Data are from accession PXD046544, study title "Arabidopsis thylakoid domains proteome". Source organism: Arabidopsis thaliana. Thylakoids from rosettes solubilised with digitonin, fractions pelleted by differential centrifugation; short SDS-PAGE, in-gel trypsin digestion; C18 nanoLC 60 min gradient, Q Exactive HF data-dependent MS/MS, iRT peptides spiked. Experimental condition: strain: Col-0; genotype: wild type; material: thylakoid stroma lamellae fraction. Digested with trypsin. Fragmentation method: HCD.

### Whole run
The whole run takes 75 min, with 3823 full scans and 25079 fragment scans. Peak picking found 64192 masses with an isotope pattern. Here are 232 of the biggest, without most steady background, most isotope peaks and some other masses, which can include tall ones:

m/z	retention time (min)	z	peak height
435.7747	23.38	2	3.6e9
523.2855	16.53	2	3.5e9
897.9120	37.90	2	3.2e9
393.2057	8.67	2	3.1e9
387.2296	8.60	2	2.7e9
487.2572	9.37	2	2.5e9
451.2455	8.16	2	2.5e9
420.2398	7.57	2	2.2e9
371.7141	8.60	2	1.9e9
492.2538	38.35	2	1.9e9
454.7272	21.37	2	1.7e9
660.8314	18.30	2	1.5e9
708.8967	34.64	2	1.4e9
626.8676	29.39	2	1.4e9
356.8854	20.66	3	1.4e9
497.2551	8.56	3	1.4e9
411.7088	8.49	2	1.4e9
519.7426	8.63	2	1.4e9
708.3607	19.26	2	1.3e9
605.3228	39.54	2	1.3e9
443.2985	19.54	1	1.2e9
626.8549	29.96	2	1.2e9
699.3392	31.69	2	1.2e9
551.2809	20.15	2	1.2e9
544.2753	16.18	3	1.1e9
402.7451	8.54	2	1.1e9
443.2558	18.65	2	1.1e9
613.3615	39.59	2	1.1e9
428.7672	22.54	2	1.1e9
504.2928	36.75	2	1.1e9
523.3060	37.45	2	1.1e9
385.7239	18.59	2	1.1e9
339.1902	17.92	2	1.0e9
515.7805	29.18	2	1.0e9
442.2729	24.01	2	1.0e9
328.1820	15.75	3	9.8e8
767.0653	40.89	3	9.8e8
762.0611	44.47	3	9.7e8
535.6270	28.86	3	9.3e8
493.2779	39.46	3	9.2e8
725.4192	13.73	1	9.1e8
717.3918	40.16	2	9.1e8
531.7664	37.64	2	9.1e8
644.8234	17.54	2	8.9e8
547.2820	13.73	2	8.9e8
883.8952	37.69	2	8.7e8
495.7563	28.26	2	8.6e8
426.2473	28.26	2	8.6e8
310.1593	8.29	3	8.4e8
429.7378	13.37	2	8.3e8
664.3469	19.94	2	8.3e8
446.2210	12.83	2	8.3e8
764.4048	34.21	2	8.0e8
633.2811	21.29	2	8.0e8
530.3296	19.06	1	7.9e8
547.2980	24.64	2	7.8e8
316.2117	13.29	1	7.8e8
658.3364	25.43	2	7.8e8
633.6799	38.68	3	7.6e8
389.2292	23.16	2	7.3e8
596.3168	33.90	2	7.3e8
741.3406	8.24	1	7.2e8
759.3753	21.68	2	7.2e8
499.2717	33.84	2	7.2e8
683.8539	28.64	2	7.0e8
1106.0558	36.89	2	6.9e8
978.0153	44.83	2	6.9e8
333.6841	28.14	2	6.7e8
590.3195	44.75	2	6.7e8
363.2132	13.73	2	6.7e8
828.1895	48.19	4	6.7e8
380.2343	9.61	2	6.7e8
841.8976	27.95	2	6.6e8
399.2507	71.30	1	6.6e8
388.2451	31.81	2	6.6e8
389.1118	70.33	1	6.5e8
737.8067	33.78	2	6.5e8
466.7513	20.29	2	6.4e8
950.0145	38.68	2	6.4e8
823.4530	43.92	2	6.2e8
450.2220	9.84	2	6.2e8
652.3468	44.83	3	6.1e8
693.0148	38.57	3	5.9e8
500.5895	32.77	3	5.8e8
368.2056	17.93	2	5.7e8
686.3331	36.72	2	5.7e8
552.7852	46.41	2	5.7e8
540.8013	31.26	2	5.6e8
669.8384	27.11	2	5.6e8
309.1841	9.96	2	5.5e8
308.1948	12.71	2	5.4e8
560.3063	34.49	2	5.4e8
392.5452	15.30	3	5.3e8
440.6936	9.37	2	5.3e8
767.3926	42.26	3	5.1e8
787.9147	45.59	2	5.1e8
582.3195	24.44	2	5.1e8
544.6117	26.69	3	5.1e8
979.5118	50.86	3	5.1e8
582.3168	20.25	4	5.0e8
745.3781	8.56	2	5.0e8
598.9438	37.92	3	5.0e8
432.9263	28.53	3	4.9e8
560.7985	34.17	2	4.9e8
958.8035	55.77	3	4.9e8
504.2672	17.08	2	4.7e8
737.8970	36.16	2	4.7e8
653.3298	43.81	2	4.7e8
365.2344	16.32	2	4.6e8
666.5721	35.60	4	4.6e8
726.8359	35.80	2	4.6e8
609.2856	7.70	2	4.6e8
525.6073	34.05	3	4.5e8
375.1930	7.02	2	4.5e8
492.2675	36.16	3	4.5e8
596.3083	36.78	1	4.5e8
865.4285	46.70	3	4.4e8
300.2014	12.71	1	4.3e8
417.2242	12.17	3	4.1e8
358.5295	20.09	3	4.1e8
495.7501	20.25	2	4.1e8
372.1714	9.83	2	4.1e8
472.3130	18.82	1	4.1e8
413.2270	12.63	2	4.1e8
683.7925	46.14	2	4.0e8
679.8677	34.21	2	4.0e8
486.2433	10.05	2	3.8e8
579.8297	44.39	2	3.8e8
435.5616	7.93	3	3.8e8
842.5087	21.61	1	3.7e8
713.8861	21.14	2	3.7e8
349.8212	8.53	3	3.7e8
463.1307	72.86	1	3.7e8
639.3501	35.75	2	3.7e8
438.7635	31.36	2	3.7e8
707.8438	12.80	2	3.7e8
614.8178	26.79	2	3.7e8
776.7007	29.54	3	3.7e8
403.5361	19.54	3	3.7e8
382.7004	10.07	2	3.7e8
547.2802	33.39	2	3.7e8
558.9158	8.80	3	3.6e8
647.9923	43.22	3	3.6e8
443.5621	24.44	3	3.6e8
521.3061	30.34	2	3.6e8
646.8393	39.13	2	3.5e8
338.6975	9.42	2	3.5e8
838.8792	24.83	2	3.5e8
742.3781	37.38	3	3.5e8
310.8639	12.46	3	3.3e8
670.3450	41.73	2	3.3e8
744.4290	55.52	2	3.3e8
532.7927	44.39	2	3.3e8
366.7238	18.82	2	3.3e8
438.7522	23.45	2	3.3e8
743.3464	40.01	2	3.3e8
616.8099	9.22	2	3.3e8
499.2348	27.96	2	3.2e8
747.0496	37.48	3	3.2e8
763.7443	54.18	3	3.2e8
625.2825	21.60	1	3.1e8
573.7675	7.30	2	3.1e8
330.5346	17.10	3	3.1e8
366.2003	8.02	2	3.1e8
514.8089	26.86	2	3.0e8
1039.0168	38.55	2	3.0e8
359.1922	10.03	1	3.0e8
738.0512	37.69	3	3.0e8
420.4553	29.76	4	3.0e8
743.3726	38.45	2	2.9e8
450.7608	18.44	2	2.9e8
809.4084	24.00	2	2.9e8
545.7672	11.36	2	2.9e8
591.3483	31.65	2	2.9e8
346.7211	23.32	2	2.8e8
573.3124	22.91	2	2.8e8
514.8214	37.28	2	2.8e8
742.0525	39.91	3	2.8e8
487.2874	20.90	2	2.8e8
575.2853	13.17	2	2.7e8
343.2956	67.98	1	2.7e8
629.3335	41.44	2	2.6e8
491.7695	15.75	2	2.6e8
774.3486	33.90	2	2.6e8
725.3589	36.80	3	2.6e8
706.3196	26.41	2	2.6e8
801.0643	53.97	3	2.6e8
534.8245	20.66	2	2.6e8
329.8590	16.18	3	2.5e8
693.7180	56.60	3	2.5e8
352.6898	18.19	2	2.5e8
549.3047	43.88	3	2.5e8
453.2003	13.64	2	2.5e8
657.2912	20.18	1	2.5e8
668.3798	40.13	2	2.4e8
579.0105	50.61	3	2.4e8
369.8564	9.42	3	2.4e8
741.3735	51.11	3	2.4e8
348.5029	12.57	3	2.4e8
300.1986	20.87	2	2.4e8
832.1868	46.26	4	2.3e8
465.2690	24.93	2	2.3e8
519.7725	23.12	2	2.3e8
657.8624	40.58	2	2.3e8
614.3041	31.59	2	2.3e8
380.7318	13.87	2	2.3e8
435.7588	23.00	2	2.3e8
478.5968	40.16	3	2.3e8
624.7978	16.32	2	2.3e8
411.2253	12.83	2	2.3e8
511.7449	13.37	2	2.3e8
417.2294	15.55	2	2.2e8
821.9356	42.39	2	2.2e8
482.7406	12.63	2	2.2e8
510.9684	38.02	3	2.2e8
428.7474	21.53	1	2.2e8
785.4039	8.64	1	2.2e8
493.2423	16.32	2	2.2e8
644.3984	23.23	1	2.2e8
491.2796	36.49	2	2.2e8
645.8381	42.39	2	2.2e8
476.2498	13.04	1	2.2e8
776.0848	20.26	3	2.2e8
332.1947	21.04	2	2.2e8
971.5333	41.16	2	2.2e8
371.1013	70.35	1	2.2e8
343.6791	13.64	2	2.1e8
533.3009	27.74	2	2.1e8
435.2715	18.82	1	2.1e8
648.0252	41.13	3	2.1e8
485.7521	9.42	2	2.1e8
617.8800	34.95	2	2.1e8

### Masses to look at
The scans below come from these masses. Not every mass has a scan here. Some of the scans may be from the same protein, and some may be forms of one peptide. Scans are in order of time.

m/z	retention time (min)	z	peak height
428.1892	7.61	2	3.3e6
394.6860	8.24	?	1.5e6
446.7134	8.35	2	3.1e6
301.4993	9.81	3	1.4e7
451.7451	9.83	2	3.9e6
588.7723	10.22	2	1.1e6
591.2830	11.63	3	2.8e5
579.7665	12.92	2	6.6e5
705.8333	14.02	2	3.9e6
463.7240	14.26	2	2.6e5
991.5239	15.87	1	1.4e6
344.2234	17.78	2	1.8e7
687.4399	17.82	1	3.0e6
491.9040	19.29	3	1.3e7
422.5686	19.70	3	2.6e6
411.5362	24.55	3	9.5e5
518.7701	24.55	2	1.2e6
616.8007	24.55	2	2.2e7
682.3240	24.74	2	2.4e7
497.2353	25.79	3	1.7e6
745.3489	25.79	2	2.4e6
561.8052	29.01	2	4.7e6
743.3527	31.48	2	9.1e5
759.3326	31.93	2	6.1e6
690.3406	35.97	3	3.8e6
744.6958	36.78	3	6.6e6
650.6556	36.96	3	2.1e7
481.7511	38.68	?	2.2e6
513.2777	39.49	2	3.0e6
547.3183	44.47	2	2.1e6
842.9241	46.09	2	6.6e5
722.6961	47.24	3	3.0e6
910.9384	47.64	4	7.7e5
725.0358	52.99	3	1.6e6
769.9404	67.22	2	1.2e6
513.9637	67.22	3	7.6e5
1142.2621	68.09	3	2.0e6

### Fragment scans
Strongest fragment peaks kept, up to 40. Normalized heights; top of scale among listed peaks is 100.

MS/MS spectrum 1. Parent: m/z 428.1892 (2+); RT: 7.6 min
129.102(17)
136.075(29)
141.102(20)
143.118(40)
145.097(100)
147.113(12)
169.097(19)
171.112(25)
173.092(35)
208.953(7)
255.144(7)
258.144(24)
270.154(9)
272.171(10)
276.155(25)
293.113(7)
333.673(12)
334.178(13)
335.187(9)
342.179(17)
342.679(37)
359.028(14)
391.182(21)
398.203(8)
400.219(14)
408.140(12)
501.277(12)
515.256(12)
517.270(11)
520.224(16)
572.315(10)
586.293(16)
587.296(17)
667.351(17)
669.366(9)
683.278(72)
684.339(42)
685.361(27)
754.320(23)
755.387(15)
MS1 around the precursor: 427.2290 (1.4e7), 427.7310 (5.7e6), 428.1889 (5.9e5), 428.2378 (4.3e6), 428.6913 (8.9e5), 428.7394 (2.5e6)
Peptide matches:
1. TAYEDEK (confidence 99%)
From: D-xylose-proton symporter-like 3, chloroplastic (At5g59250, Q0WWW9)
Fragment assignments:
129.10,y1-H2O
136.08,immonium Y
145.10,a2
147.11,y1
173.09,b2
258.14,y2-H2O
276.16,y2
293.11,int YE
391.18,y3
408.14,int YED
520.22,y4
754.32,y6

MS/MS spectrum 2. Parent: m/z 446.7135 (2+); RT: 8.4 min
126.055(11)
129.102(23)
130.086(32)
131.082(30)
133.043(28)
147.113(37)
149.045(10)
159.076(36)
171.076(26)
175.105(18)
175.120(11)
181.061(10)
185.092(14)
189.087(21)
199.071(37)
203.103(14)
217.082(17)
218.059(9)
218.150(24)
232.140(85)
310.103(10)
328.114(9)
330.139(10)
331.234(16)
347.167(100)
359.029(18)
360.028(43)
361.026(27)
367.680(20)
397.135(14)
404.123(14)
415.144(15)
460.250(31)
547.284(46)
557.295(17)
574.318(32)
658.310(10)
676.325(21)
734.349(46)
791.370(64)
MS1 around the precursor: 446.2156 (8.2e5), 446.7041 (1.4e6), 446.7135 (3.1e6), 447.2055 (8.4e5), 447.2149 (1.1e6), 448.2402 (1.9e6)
Peptide matches:
1. TGC[Carbamidomethyl]QDLAK (confidence 99%)
From: Photosystem I reaction center subunit N, chloroplastic (PSAN, P49107)
Fragment assignments:
129.10,y1-H2O
130.09,y1-NH3
131.08,a2
133.04,immonium C(cam)
147.11,y1
159.08,b2
218.15,y2
331.23,y3
367.68,y6^2
404.12,int C[Carbamidomethyl]QD
557.30,y5-NH3
574.32,y5
734.35,y6
791.37,y7

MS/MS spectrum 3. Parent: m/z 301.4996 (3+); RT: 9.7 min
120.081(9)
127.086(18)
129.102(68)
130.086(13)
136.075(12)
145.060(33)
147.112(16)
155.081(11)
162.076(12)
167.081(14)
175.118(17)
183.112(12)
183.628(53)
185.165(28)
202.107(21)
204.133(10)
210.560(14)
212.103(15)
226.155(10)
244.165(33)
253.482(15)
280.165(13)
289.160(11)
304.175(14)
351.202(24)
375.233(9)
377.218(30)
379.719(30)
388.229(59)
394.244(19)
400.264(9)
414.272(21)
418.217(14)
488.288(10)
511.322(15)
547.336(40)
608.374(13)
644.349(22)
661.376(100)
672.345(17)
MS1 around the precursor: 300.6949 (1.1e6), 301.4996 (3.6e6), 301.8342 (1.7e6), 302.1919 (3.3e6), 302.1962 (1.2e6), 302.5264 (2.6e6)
Peptide matches:
1. GSPNFRPK (confidence 99%)
From: Thioredoxin family protein (MED24.18, Q940I2)
Fragment assignments:
120.08,immonium F
129.10,y1-H2O
130.09,y1-NH3
145.06,b2
147.11,y1
226.16,y2-H2O
244.17,y2
253.48,y6^3
379.72,y6^2
400.26,y3
418.22,int NFR
547.34,y4
644.35,y5-NH3
661.38,y5
Probable second peptide in the scan: AKPPPIGPK, 3+, precursor 302.19. Ions: b4 394.24, y4 414.27, y5 511.32, y6 608.37

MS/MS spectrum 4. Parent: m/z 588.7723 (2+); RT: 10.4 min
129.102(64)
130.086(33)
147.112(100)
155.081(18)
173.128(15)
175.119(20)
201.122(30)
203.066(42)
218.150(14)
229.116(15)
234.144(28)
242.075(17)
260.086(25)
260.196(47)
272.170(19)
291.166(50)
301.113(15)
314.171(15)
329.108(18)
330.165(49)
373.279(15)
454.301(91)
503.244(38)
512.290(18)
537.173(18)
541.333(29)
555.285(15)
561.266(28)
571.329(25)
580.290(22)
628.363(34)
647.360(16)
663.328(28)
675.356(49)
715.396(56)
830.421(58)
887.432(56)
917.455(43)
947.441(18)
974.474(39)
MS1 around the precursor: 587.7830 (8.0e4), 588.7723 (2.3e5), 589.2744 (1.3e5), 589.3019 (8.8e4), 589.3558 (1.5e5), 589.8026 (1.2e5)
Peptide matches:
1. SN[Deamidated]GSDSSSPPIK (confidence 95%)
From: Uncharacterized protein (AXX17_At3g46660, A0A384KXG3)
Fragment assignments:
129.10,y1-H2O
130.09,y1-NH3
147.11,y1
203.07,b2
242.08,b3-H2O
260.09,b3
260.20,y2
329.11,b4-H2O
454.30,y4
541.33,y5
628.36,y6
715.40,y7
830.42,y8
917.46,y9
974.47,y10

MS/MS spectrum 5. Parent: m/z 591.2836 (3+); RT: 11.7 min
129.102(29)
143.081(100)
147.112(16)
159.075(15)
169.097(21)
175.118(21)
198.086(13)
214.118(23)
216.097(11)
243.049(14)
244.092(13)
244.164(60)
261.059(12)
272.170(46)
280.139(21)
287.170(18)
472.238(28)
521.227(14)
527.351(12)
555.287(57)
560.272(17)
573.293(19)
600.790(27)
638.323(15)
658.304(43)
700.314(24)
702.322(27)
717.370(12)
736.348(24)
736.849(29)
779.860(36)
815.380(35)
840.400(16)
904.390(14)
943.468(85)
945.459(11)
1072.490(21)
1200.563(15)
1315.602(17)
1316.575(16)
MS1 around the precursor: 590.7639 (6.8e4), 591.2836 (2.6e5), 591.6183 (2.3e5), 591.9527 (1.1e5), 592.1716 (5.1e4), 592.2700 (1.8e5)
Peptide matches:
1. AAASGVDGAEPESKEEPK (confidence 99%)
From: Large ribosomal subunit protein cL37 (PSRP5, Q9LER7)
Fragment assignments:
129.10,y1-H2O
143.08,b2
147.11,y1
159.08,int AS
198.09,int ASG-H2O
214.12,b3
216.10,int ASG
244.09,int DGA
244.16,y2
472.24,y8^2
600.79,y11^2
658.30,y12^2
700.31,b9
717.37,y6
736.35,y14^2
736.85,y14^2 13C
779.86,y15^2
815.38,y16^2
943.47,y8
1200.56,y11
1315.60,y12

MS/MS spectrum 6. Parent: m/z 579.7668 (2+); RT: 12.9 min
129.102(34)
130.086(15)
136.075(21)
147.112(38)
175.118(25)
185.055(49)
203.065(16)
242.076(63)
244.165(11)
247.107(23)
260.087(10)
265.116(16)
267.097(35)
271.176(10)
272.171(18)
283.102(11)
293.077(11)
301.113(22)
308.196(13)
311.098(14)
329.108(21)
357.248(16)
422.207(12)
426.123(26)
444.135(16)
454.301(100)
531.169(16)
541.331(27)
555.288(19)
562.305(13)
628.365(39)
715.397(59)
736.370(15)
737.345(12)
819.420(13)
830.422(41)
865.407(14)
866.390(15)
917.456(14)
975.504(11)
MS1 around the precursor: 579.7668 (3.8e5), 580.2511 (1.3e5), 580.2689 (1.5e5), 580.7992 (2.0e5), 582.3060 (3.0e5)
Against scan 4, the neutral mass is about 18.01 Da lighter. The peaks in common include that scan's y1, y4, y5, y6, y7, y8 and y9. Moved by the same mass: that scan's b2 to 185.06, b3 to 242.08.
Peptide matches:
1. SN[Ammonia-loss]GSDSSSPPIK (confidence 75%)
2. another sequence or form (confidence 25%)
From: Uncharacterized protein (AXX17_At3g46660, A0A384KXG3), if the peptide is right
Fragment assignments:
129.10,y1-H2O
130.09,y1-NH3
147.11,y1
185.06,b2
203.07,int SD
242.08,b3
260.09,int GSD
301.11,a4
308.20,int PPI
311.10,b4-H2O
329.11,b4
357.25,y3
426.12,b5-H2O
444.14,b5
454.30,y4
531.17,b6
541.33,y5
628.37,y6
715.40,y7
830.42,y8
917.46,y9

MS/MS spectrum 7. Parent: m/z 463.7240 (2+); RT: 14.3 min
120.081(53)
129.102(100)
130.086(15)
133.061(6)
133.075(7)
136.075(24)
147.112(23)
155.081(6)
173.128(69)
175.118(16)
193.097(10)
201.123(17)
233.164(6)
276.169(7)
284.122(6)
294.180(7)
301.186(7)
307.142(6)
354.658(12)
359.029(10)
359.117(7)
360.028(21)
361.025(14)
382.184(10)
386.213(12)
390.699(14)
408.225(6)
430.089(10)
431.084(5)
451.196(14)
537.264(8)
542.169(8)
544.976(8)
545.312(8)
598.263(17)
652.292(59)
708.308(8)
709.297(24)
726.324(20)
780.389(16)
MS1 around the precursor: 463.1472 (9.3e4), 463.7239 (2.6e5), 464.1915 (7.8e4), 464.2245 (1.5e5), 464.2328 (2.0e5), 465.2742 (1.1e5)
Peptide matches:
1. TVQFGSC[Carbamidomethyl]K (confidence 99%)
From: Photosystem I reaction center subunit N, chloroplastic (PSAN, P49107)
Fragment assignments:
120.08,immonium F
129.10,y1-H2O
130.09,y1-NH3
147.11,y1
173.13,a2
201.12,b2
301.19,a3
307.14,y2
354.66,y6-H2O^2
451.20,y4
598.26,y5
708.31,y6-H2O
709.30,y6-NH3
726.32,y6

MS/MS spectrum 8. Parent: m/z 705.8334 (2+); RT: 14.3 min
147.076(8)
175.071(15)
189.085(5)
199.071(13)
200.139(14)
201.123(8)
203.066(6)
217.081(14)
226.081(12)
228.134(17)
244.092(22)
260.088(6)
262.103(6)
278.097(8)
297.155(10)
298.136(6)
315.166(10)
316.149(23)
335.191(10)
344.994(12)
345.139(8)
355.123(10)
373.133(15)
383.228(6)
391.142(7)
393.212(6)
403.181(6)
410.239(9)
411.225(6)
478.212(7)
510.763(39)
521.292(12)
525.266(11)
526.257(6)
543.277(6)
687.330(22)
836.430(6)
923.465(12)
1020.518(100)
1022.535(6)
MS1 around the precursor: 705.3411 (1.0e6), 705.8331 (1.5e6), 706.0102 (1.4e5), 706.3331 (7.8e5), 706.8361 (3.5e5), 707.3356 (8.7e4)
Peptide matches:
1. SSSEPSESVSVSTK (confidence 99%)
From: Thioredoxin family protein (MED24.18, Q940I2)
Fragment assignments:
147.08,a2
175.07,b2
189.09,int ST
199.07,int SE-H2O
217.08,int SE
244.09,b3-H2O
262.10,b3
316.15,int ESV
335.19,y3
373.13,b4-H2O
391.14,b4
403.18,int SESV
510.76,y10^2
521.29,y5
836.43,y8
923.47,y9
1020.52,y10

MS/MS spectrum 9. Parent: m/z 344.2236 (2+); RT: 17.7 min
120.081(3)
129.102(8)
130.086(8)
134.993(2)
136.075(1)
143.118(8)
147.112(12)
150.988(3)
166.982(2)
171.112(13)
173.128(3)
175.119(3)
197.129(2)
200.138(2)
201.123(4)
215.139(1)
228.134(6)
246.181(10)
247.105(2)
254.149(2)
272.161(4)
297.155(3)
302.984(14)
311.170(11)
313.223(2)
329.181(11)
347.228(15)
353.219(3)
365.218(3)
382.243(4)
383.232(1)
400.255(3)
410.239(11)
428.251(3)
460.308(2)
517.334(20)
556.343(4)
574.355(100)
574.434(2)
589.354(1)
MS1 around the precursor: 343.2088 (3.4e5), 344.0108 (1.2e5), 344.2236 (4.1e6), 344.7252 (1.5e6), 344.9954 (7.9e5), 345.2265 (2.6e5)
Peptide matches:
1. LGGITVK (confidence 99%)
From: Thioredoxin family protein (MED24.18, Q940I2)
Fragment assignments:
129.10,y1-H2O
130.09,y1-NH3
143.12,a2
147.11,y1
171.11,b2
173.13,int TV-CO
197.13,int IT-H2O
200.14,a3
201.12,int TV
215.14,int IT
228.13,b3
246.18,y2
254.15,int GIT-H2O
272.16,int GIT
329.18,int GGIT
347.23,y3
460.31,y4
517.33,y5
556.34,y6-H2O
574.36,y6

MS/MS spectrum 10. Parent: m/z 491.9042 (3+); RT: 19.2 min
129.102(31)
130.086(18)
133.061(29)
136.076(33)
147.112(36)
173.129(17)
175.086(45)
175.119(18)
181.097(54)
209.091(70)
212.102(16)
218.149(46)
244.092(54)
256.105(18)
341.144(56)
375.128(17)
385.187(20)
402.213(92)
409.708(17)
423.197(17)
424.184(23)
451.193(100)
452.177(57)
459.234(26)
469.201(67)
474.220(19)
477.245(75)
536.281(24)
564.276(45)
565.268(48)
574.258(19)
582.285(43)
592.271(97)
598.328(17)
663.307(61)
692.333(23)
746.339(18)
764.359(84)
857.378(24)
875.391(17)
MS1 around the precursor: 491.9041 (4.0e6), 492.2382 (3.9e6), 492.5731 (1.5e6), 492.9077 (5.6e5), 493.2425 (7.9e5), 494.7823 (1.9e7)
Peptide matches:
1. QPDQLQTADGW[Oxidation]AK (confidence 75%)
2. another sequence or form (confidence 25%)
From: Photosystem I reaction center subunit XI, chloroplastic (PSAL, Q9SUI4), if the peptide is right
Fragment assignments:
129.10,y1-H2O
130.09,y1-NH3
147.11,y1
209.09,b2-NH3
218.15,y2
244.09,int DQ
341.14,b3
375.13,int DGW[Oxidation]
402.21,y3-H2O
451.19,b4-H2O
452.18,b4-NH3
459.23,y4-H2O
469.20,b4
477.25,y4
564.28,b5-H2O
574.26,y5-H2O
582.29,b5
592.27,y5
663.31,y6
692.33,b6-H2O
746.34,y7-H2O
764.36,y7
875.39,y8-NH3

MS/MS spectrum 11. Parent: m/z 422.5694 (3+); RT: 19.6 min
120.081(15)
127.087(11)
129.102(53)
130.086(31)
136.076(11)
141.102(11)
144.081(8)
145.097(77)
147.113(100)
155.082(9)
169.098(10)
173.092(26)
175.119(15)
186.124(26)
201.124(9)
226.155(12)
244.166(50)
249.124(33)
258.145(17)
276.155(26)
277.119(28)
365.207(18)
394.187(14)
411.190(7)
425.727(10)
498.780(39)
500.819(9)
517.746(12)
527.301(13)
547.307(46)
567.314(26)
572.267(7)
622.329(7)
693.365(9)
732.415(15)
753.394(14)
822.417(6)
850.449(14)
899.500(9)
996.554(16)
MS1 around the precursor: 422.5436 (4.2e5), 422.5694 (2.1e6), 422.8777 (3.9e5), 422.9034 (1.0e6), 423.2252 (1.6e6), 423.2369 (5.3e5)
Peptide matches:
1. TAPPGFKPPEPK (confidence 99%)
From: Thioredoxin family protein (MED24.18, Q940I2)
Fragment assignments:
120.08,immonium F
129.10,y1-H2O
130.09,y1-NH3
141.10,int AP-CO
145.10,a2
147.11,y1
155.08,b2-H2O
169.10,int AP
173.09,b2
226.16,y2-H2O
244.17,y2
365.21,y10^3
498.78,y9^2
527.30,int PPGFK
547.31,y10^2
567.31,y5
899.50,y8
996.55,y9

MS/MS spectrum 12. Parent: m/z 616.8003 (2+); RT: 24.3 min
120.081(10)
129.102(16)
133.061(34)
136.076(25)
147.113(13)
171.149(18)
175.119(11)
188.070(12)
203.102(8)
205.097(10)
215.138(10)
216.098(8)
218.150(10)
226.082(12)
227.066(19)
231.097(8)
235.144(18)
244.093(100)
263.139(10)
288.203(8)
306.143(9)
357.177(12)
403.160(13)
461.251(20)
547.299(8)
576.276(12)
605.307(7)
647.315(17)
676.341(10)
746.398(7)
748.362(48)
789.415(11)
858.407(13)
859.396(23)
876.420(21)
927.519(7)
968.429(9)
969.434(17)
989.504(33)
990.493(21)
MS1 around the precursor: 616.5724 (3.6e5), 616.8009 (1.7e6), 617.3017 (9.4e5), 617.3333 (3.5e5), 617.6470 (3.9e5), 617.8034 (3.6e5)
Peptide matches:
1. DQLQTADGWAK (confidence 99%)
From: Photosystem I reaction center subunit XI, chloroplastic (PSAL, Q9SUI4)
Fragment assignments:
129.10,y1-H2O
147.11,y1
216.10,a2
218.15,y2
226.08,b2-H2O
227.07,b2-NH3
244.09,b2
357.18,b3
461.25,y4
576.28,y5
647.32,y6
748.36,y7
858.41,y8-H2O
859.40,y8-NH3
876.42,y8
989.50,y9

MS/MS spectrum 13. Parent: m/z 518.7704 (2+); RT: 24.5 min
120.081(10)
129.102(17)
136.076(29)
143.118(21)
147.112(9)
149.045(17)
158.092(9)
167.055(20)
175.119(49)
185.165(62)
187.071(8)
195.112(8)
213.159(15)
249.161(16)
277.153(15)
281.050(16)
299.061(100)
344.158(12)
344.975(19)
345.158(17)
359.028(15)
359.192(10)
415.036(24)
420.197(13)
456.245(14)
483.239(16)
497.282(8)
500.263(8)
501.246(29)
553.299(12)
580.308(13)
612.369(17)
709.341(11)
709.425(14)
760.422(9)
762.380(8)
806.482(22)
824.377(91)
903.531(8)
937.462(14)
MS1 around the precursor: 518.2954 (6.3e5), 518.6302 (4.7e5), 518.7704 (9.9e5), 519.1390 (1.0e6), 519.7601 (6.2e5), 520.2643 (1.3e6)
Peptide matches:
1. VIDEYLER (confidence 99%)
From: Photosystem I reaction center subunit N, chloroplastic (PSAN, P49107)
Fragment assignments:
136.08,immonium Y
158.09,y1-NH3
175.12,y1
185.17,a2
213.16,b2
580.31,y4
824.38,y6
937.46,y7

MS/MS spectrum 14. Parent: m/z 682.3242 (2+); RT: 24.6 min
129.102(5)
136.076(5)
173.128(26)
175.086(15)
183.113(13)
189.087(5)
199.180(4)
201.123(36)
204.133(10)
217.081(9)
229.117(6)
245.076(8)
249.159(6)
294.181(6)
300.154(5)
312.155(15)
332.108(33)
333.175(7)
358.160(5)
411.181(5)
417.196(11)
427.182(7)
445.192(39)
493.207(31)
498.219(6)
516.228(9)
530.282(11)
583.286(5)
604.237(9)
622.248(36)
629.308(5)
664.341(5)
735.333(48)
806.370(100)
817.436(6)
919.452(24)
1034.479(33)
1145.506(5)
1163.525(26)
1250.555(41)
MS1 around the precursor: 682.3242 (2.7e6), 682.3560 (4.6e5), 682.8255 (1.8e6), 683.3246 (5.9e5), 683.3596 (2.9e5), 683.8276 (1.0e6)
Peptide matches:
1. ISEDIALEC[Carbamidomethyl]EGK (confidence 99%)
From: Photosystem I reaction center subunit N, chloroplastic (PSAN, P49107)
Fragment assignments:
129.10,y1-H2O
173.13,a2
183.11,b2-H2O
189.09,int SE-CO
201.12,b2
204.13,y2
217.08,int SE
229.12,int DI
245.08,int ED
300.15,int DIA
312.16,b3-H2O
332.11,int SED
333.18,y3
358.16,int EDI
417.20,a4
427.18,b4-H2O
445.19,b4
493.21,y4
604.24,y5-H2O
622.25,y5
629.31,b6
735.33,y6
806.37,y7
919.45,y8
1034.48,y9
1145.51,y10-H2O
1163.53,y10
1250.56,y11

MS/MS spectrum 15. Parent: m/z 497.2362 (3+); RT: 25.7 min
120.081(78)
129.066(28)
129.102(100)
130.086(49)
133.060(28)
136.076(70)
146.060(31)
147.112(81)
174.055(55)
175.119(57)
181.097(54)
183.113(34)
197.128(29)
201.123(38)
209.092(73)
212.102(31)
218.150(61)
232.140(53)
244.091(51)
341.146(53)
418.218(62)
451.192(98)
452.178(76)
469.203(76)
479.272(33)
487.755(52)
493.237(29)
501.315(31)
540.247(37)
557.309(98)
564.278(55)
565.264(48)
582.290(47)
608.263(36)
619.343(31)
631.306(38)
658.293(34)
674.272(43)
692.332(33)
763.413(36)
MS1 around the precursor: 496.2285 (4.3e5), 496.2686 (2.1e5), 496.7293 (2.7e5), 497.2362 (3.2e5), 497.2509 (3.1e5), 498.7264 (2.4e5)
Peptide matches:
1. QPDQLQTADGW[Dioxidation]AK (confidence 90%)
From: Photosystem I reaction center subunit XI, chloroplastic (PSAL, Q9SUI4)
Fragment assignments:
129.10,y1-H2O
130.09,y1-NH3
147.11,y1
201.12,y2-NH3
209.09,b2-NH3
218.15,y2
244.09,int DQ
341.15,b3
451.19,b4-H2O
452.18,b4-NH3
469.20,b4
493.24,y4
564.28,b5-H2O
565.26,b5-NH3
582.29,b5
608.26,y5
692.33,b6-H2O

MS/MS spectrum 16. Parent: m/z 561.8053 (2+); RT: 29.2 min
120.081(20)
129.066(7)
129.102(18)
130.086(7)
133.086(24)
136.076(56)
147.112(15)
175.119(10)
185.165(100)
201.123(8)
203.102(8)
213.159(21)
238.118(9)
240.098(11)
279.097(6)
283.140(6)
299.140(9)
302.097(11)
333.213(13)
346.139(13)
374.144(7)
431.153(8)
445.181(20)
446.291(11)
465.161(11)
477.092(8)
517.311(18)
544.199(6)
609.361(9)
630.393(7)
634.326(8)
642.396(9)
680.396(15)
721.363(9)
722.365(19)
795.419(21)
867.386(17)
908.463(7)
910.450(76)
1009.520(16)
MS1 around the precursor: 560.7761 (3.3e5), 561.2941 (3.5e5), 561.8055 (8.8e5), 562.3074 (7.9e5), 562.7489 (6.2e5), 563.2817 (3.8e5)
Peptide matches:
1. LVDDAYLSVK (confidence 99%)
From: D-xylose-proton symporter-like 3, chloroplastic (At5g59250, Q0WWW9)
Fragment assignments:
129.10,y1-H2O
130.09,y1-NH3
136.08,immonium Y
147.11,y1
185.17,a2
201.12,int LS
213.16,b2
302.10,int DDA
333.21,y3
465.16,int DDAY
609.36,y5
680.40,y6
795.42,y7
910.45,y8
1009.52,y9

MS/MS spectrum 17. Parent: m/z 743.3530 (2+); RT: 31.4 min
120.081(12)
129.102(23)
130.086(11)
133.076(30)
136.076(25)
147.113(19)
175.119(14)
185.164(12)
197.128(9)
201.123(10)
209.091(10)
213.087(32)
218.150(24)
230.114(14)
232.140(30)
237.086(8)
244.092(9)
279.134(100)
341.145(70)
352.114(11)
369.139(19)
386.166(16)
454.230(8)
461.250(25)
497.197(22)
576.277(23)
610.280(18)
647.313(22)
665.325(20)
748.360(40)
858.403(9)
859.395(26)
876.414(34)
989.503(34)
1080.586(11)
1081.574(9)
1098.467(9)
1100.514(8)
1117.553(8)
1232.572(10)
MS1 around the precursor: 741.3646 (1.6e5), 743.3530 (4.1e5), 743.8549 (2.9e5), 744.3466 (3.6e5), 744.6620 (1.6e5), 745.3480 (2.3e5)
Relative to scan 12, the neutral mass is about 253.11 Da heavier. Shared peaks include scan 12's y1, y2, y4, y5, y6, y7, y8 and y9. Moved by the same mass: scan 12's b2 to 497.20 (b4 here), b3 to 610.28 (b5 here).
Peptide matches:
1. [Formyl]-QPDQLQTADGWAK (confidence 90%)
From: Photosystem I reaction center subunit XI, chloroplastic (PSAL, Q9SUI4)
Fragment assignments:
129.10,y1-H2O
130.09,y1-NH3
147.11,y1
201.12,y2-NH3
213.09,int PD
218.15,y2
230.11,int QT
237.09,b2-NH3
244.09,int DQ
341.15,a3
352.11,b3-NH3
369.14,b3
454.23,int PDQL
461.25,y4
497.20,b4
576.28,y5
610.28,b5
647.31,y6
665.33,y12^2
748.36,y7
858.40,y8-H2O
859.40,y8-NH3
876.41,y8
989.50,y9
1117.55,y10

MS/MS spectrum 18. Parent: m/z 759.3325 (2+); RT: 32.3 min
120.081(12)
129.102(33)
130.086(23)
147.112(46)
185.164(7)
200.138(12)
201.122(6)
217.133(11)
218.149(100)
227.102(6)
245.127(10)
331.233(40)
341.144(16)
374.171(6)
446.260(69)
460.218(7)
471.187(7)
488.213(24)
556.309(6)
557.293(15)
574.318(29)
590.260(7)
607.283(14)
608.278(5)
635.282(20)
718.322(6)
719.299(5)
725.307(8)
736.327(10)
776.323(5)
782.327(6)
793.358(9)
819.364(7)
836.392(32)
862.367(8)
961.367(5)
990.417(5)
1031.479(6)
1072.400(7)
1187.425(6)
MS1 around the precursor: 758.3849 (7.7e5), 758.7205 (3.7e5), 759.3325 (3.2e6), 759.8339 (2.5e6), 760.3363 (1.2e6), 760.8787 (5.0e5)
Against scan 2, this peptide measures about 625.24 Da heavier. Recurring here: that scan's y1, y2, y3 and y5.
Peptide matches:
1. FPENFTGC[Trioxidation]QDLAK (confidence 65%)
2. PFENFTGC[Trioxidation]QDLAK (confidence 25%)
From: Photosystem I reaction center subunit N, chloroplastic (PSAN, P49107), if the peptide is right
Fragment assignments, assuming the first:
120.08,immonium F
129.10,y1-H2O
130.09,y1-NH3
147.11,y1
200.14,y2-H2O
201.12,y2-NH3
217.13,a2
218.15,y2
227.10,int PE
245.13,b2
331.23,y3
341.14,int PEN
374.17,b3
446.26,y4
460.22,a4
471.19,b4-NH3
488.21,b4
556.31,y5-H2O
557.29,y5-NH3
574.32,y5
607.28,a5
635.28,b5
718.32,b6-H2O
719.30,b6-NH3
725.31,y6
736.33,b6
776.32,b7-NH3
782.33,y7
1072.40,b9
1187.43,b10

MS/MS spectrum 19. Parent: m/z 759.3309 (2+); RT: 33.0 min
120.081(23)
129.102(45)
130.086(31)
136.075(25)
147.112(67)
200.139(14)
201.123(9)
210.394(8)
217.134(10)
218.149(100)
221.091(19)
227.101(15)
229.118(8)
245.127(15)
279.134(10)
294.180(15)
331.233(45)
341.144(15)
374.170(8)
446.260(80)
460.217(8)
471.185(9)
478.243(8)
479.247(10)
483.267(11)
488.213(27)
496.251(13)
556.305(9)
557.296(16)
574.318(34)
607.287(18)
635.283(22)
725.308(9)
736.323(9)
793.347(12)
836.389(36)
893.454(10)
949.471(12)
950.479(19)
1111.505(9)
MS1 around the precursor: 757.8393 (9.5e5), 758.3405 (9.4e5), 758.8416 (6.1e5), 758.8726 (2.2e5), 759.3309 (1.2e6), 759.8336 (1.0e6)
Against scan 2, this peptide measures about 625.23 Da heavier. Shared peaks include scan 2's y1, y2, y3 and y5.
Peptide matches:
1. FPENFTGC[Trioxidation]QDLAK (confidence 85%)
2. another sequence or form (confidence 15%)
From: Photosystem I reaction center subunit N, chloroplastic (PSAN, P49107)
Fragment assignments:
120.08,immonium F
129.10,y1-H2O
130.09,y1-NH3
147.11,y1
200.14,y2-H2O
201.12,y2-NH3
217.13,a2
218.15,y2
227.10,int PE
229.12,int DL
245.13,b2
331.23,y3
341.14,int PEN
374.17,b3
446.26,y4
460.22,a4
471.19,b4-NH3
488.21,b4
556.31,y5-H2O
557.30,y5-NH3
574.32,y5
607.29,a5
635.28,b5
725.31,y6
736.32,b6
793.35,b7

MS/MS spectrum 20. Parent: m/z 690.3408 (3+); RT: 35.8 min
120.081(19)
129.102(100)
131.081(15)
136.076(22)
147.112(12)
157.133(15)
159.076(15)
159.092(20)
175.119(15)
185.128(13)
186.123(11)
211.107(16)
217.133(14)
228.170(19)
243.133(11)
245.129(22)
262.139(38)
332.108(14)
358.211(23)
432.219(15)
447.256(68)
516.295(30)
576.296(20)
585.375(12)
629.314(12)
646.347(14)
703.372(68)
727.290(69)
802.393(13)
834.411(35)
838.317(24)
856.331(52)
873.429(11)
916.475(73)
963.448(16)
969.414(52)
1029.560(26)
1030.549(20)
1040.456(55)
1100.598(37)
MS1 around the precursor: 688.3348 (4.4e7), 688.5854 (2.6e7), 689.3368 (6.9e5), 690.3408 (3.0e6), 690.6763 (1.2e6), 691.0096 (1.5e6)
Peptide matches:
1. KVPFISEDIALEC[Trioxidation]EGKDK (confidence 90%)
From: Photosystem I reaction center subunit N, chloroplastic (PSAN, P49107)
Fragment assignments:
120.08,immonium F
129.10,y1-H2O
147.11,y1
157.13,int IA-CO
185.13,int IA
186.12,int GK
217.13,int PF-CO
228.17,b2
243.13,int LE
245.13,int PF
262.14,y2
332.11,int SED
358.21,int PFI
447.26,y4
576.30,y5
585.38,b5
727.29,y6
838.32,y7-H2O
856.33,y7
916.48,b8
969.41,y8
1029.56,b9
1040.46,y9
1100.60,b10

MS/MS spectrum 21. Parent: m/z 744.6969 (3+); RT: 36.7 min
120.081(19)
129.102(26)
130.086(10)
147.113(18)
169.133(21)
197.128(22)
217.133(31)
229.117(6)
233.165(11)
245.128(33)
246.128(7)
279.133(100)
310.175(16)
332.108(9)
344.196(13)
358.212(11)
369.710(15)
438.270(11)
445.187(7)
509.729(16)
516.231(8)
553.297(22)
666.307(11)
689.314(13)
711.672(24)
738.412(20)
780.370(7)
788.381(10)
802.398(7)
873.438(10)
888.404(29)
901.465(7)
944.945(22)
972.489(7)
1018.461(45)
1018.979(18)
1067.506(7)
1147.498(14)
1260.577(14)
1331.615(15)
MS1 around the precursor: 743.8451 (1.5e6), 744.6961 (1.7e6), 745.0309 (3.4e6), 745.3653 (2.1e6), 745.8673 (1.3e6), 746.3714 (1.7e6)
Peptide matches:
1. VPFISEDIALEC[Trioxidation]EGKDKYK (confidence 90%)
From: Photosystem I reaction center subunit N, chloroplastic (PSAN, P49107)
Fragment assignments:
120.08,immonium F
129.10,y1-H2O
130.09,y1-NH3
147.11,y1
169.13,a2
197.13,b2
217.13,int PF-CO
229.12,int DI
245.13,int PF
310.18,y2
332.11,int SED
344.20,b3
358.21,int PFI
369.71,y6^2
438.27,y3
509.73,y8^2
553.30,y4
666.31,y11^2
689.31,int PFISED
711.67,y18^3
738.41,y6
780.37,y13^2
788.38,b7
888.40,y15^2
901.47,b8
944.95,y16^2
1147.50,y9
1260.58,y10
1331.62,y11

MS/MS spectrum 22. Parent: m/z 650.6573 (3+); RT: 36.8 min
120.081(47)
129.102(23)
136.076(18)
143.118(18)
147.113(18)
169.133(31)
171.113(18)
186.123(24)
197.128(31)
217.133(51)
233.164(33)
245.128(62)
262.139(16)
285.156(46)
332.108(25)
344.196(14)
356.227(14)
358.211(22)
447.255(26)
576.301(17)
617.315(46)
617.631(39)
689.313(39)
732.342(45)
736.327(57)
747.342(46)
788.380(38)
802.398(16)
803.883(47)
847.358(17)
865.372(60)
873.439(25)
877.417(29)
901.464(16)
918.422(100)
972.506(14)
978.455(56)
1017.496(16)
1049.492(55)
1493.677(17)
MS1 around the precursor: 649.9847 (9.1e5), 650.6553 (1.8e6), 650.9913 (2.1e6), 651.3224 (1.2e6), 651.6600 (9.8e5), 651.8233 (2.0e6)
Compared with scan 20, this peptide measures about 119.05 Da lighter. The peaks in common include scan 20's y1, y2, y4 and y5.
Peptide matches:
1. VPFISEDIALEC[Carbamidomethyl]EGKDK (confidence 99%)
From: Photosystem I reaction center subunit N, chloroplastic (PSAN, P49107)
Fragment assignments:
120.08,immonium F
129.10,y1-H2O
147.11,y1
169.13,a2
186.12,int GK
197.13,b2
217.13,int PF-CO
245.13,int PF
262.14,y2
332.11,int SED
344.20,b3
358.21,int PFI
447.26,y4
576.30,y5
617.63,y16^3
689.31,int PFISED
736.33,y6
747.34,y13^2
788.38,b7
803.88,y14^2
847.36,y7-H2O
865.37,y7
877.42,y15^2
901.46,b8
972.51,b9
978.46,y8
1049.49,y9
1493.68,y13

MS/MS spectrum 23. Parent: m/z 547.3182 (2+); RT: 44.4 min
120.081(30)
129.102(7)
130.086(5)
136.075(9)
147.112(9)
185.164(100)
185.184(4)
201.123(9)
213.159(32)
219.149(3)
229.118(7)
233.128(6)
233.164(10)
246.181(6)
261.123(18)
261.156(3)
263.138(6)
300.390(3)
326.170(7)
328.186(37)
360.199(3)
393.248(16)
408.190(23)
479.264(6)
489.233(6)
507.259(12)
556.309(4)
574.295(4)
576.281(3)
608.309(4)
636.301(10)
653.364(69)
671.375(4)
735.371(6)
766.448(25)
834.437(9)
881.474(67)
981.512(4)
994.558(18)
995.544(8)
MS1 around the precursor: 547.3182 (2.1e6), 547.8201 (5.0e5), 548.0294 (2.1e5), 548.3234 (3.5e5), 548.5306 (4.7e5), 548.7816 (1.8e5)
Peptide matches:
1. VLDLPYFVK (confidence 99%)
From: Photosystem I reaction center subunit XI, chloroplastic (PSAL, Q9SUI4)
Fragment assignments:
120.08,immonium F
129.10,y1-H2O
130.09,y1-NH3
136.08,immonium Y
147.11,y1
185.16,a2
201.12,int LD-CO
213.16,b2
229.12,int LD
233.13,int PY-CO
246.18,y2
261.12,int PY
326.17,int DLP
328.19,b3
393.25,y3
408.19,int PYF
489.23,int DLPY
507.26,int PYFV
556.31,y4
653.36,y5
766.45,y6
881.47,y7
994.56,y8

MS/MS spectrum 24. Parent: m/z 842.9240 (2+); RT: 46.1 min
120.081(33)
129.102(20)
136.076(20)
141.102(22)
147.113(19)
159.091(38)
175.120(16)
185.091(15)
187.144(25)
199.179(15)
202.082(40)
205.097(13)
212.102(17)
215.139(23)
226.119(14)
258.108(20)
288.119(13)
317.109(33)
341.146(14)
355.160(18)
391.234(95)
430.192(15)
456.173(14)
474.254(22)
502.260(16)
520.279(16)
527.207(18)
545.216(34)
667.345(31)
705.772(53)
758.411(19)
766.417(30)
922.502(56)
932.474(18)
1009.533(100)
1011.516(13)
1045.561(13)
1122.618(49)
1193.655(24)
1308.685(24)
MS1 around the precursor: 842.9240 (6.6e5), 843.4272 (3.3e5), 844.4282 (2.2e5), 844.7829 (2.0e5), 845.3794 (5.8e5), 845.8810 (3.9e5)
Peptide matches:
1. SSTTDALSGVVFEPFK (confidence 99%)
From: Ferritin-4, chloroplastic (FER4, Q9S756)
Fragment assignments:
120.08,immonium F
129.10,y1-H2O
147.11,y1
258.11,b3-H2O
288.12,int TDA
391.23,y3
502.26,y4-H2O
520.28,y4
545.22,b6-H2O
667.35,y5
766.42,y6
922.50,y8
1009.53,y9
1122.62,y10
1193.66,y11
1308.69,y12

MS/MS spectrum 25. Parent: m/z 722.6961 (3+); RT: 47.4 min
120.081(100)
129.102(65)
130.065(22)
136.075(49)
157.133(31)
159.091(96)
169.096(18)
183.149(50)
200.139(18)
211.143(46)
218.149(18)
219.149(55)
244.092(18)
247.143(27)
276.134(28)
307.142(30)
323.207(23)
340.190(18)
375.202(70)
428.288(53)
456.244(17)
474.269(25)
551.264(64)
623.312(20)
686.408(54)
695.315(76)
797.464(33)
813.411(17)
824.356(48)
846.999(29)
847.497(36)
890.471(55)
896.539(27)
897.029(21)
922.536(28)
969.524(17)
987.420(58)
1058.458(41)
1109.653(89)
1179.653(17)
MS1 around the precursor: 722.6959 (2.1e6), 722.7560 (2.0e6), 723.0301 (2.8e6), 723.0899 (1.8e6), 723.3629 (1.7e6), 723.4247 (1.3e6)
Peptide matches:
1. LPPKPLEFWAYEGSPFC[Carbamidomethyl]K (confidence 90%)
From: Thioredoxin family protein (MED24.18, Q940I2)
Fragment assignments:
120.08,immonium F
129.10,y1-H2O
136.08,immonium Y
159.09,immonium W
183.15,a2
211.14,b2
276.13,y4^2
307.14,y2
323.21,int PPK
551.26,y4
695.32,y6
824.36,y7
922.54,b8
987.42,y8
1058.46,y9
1179.65,b10
Probable second peptide in the scan: VFQVVGDALKPALDTALPIAK, 3+, precursor 722.76. Ions: y2 218.15, b2 247.14, b3 375.20, y4 428.29, b4 474.27, y11 1109.65

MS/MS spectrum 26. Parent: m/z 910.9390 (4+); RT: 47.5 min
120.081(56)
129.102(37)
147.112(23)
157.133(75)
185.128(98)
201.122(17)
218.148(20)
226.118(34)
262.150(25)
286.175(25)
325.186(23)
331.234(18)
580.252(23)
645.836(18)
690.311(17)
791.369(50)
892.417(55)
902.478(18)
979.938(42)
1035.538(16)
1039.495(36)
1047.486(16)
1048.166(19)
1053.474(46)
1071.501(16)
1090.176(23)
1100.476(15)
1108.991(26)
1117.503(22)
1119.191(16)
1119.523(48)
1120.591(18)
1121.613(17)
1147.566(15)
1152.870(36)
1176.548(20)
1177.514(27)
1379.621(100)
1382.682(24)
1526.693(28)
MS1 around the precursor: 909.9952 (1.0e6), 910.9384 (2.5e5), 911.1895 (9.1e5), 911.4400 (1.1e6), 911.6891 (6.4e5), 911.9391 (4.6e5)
Relative to scan 2, this peptide measures about 2748.31 Da heavier. Shared peaks include that scan's y1, y2, y3 and y7.
Peptide matches:
1. LATSGANFARAFTVQFGSC[Carbamidomethyl]KFPENFTGC[Carbamidomethyl]QDLAK (confidence 99%)
From: Photosystem I reaction center subunit N, chloroplastic (PSAN, P49107)
Fragment assignments:
120.08,immonium F
129.10,y1-H2O
147.11,y1
157.13,a2
185.13,b2
201.12,y2-NH3
218.15,y2
286.18,b3
331.23,y3
645.84,b13-H2O^2
690.31,y12^2
791.37,y7
892.42,y8
979.94,y17^2
1039.50,y9
1047.49,y27^3
1053.47,y18^2
1090.18,y29^3
1108.99,y19-NH3^2
1117.50,y19^2
1119.19,y30^3
1119.52,y30^3 13C
1152.87,y31^3
1176.55,y32^3
1379.62,y12
1526.69,y13

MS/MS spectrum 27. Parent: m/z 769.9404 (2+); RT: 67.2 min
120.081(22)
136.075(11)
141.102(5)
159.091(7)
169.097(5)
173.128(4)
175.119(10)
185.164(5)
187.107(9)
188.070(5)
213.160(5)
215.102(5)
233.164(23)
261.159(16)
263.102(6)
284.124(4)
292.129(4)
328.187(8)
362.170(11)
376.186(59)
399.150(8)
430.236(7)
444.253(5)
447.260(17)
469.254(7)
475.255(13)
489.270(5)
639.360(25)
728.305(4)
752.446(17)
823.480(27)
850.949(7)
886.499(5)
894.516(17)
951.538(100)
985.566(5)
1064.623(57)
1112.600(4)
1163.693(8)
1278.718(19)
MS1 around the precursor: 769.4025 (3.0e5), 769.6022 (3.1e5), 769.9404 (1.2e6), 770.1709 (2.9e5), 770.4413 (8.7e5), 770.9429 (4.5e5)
Peptide matches:
1. LFDVLGAAIGLFFR (confidence 99%)
From: Thioredoxin family protein (MED24.18, Q940I2)
Fragment assignments:
120.08,immonium F
175.12,y1
185.16,int VL-CO
187.11,int DV-CO
213.16,int VL
215.10,int DV
233.16,a2
261.16,b2
263.10,int FD
328.19,int DVL
362.17,int FDV
376.19,b3
447.26,a4
469.25,y3
475.26,b4
639.36,y5
752.45,y6
823.48,y7
894.52,y8
951.54,y9
1064.62,y10
1163.69,y11
1278.72,y12

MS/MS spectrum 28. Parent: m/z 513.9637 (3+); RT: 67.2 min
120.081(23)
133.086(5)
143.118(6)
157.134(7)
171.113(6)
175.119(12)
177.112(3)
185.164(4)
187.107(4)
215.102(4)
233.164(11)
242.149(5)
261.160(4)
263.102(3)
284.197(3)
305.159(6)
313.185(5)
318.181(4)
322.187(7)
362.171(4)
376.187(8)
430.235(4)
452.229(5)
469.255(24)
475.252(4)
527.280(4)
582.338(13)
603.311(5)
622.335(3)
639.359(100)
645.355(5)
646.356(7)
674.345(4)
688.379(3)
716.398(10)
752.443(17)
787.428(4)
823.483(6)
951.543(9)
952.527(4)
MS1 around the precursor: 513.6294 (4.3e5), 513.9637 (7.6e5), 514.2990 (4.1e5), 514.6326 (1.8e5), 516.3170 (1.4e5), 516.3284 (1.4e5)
Peptide matches:
1. LFDVLGAAIGLFFR at M+1 (confidence 99%)
From: Thioredoxin family protein (MED24.18, Q940I2)
Fragment assignments:
120.08,immonium F
143.12,int LG-CO
171.11,int LG
175.12,y1
187.11,int DV-CO
215.10,int DV
233.16,a2
242.15,int LGA
261.16,b2
263.10,int FD
284.20,int IGL
305.16,y2-NH3
313.19,int LGAA
318.18,int GLF
322.19,y2
362.17,int FDV
376.19,b3
452.23,y3-NH3
469.26,y3
475.25,b4
582.34,y4
622.34,y5-NH3
639.36,y5
645.36,b6
646.36,b6 13C
716.40,b7
752.44,y6
787.43,b8
823.48,y7
951.54,y9

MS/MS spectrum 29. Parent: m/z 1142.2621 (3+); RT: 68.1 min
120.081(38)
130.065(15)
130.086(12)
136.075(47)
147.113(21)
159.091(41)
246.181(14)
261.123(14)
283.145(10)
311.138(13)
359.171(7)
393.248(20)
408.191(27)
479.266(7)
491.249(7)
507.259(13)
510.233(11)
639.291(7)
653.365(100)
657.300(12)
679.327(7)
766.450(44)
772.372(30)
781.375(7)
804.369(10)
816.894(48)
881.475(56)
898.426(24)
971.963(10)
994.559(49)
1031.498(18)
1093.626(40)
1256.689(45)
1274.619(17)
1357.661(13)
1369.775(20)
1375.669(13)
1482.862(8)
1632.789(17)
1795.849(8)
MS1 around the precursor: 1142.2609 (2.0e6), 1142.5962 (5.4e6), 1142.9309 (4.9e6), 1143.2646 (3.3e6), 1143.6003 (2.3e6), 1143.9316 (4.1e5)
Relative to scan 23, this peptide measures about 2331.14 Da heavier. Shared peaks include that scan's y1, y2, y3, y5, y6, y7 and y8.
Peptide matches:
1. FTGGFFFGGISGVTWAYFLLYVLDLPYFVK (confidence 99%)
From: Photosystem I reaction center subunit XI, chloroplastic (PSAL, Q9SUI4)
Fragment assignments:
120.08,immonium F
130.09,y1-NH3
136.08,immonium Y
147.11,y1
159.09,immonium W
246.18,y2
261.12,int PY
283.15,int YF-CO
311.14,int YF
359.17,int TWA
393.25,y3
408.19,int PYF
491.25,int YVLD
507.26,int PYFV
510.23,b5
639.29,b6-H2O
653.37,y5
657.30,b6
766.45,y6
804.37,b7
881.48,y7
994.56,y8
1031.50,b10
1093.63,y9
1256.69,y10
1274.62,b13
1357.66,b14-H2O
1369.78,y11
1375.67,b14
1482.86,y12
1632.79,b16
1795.85,b17

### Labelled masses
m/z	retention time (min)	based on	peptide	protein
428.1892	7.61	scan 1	TAYEDEK	At5g59250
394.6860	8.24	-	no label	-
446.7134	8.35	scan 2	TGC[Carbamidomethyl]QDLAK	PSAN
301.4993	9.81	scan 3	GSPNFRPK	MED24.18
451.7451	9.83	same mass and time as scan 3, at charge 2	GSPNFRPK	MED24.18
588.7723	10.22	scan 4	SN[Deamidated]GSDSSSPPIK	Uncharacterized protein (A0A384KXG3)
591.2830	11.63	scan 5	AAASGVDGAEPESKEEPK	PSRP5
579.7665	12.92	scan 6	SN[Ammonia-loss]GSDSSSPPIK (uncertain)	Uncharacterized protein (A0A384KXG3), if the peptide is right
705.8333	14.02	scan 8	SSSEPSESVSVSTK	MED24.18
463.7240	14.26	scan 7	TVQFGSC[Carbamidomethyl]K	PSAN
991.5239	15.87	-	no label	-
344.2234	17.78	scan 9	LGGITVK	MED24.18
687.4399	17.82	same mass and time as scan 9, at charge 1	LGGITVK	MED24.18
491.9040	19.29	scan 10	QPDQLQTADGW[Oxidation]AK (uncertain)	PSAL, if the peptide is right
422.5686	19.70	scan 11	TAPPGFKPPEPK	MED24.18
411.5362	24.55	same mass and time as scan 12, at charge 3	DQLQTADGWAK	PSAL
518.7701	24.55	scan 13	VIDEYLER	PSAN
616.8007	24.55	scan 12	DQLQTADGWAK	PSAL
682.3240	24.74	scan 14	ISEDIALEC[Carbamidomethyl]EGK	PSAN
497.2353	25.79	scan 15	QPDQLQTADGW[Dioxidation]AK	PSAL
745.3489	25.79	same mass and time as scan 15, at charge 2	QPDQLQTADGW[Dioxidation]AK	PSAL
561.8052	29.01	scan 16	LVDDAYLSVK	At5g59250
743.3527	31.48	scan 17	[Formyl]-QPDQLQTADGWAK	PSAL
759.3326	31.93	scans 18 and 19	FPENFTGC[Trioxidation]QDLAK	PSAN
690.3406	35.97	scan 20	KVPFISEDIALEC[Trioxidation]EGKDK	PSAN
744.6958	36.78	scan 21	VPFISEDIALEC[Trioxidation]EGKDKYK	PSAN
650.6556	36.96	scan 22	VPFISEDIALEC[Carbamidomethyl]EGKDK	PSAN
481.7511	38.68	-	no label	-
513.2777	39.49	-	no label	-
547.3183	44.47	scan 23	VLDLPYFVK	PSAL
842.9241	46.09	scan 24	SSTTDALSGVVFEPFK	FER4
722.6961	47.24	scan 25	LPPKPLEFWAYEGSPFC[Carbamidomethyl]K	MED24.18
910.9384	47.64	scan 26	LATSGANFARAFTVQFGSC[Carbamidomethyl]KFPENFTGC[Carbamidomethyl]QDLAK	PSAN
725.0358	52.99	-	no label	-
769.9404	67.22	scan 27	LFDVLGAAIGLFFR	MED24.18
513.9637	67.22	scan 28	LFDVLGAAIGLFFR at M+1	MED24.18
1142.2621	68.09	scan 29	FTGGFFFGGISGVTWAYFLLYVLDLPYFVK	PSAL

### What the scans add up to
- Scans 1 and 16: 2 peptides of D-xylose-proton symporter-like 3, chloroplastic (At5g59250, Q0WWW9). These scans cover residues 327-343 of its 558 residues.
- Scans 2, 7, 13, 14, 19, 20, 21, 22 and 26: 9 peptides of Photosystem I reaction center subunit N, chloroplastic (PSAN, P49107). These scans cover residues 88-95, 108-140 and 143-162 of its 171 residues. Scan 18 may belong here too.
- Scans 3, 8, 9, 11, 25, 27 and 28: 6 peptides of Thioredoxin family protein (MED24.18, Q940I2). These scans cover residues 37-50, 62-73, 82-95, 124-130, 176-183 and 257-274 of its 339 residues.
- Scans 12, 15, 17, 23 and 29: 4 peptides of Photosystem I reaction center subunit XI, chloroplastic (PSAL, Q9SUI4). These scans cover residues 177-219 of its 219 residues. Scan 10 may belong here too.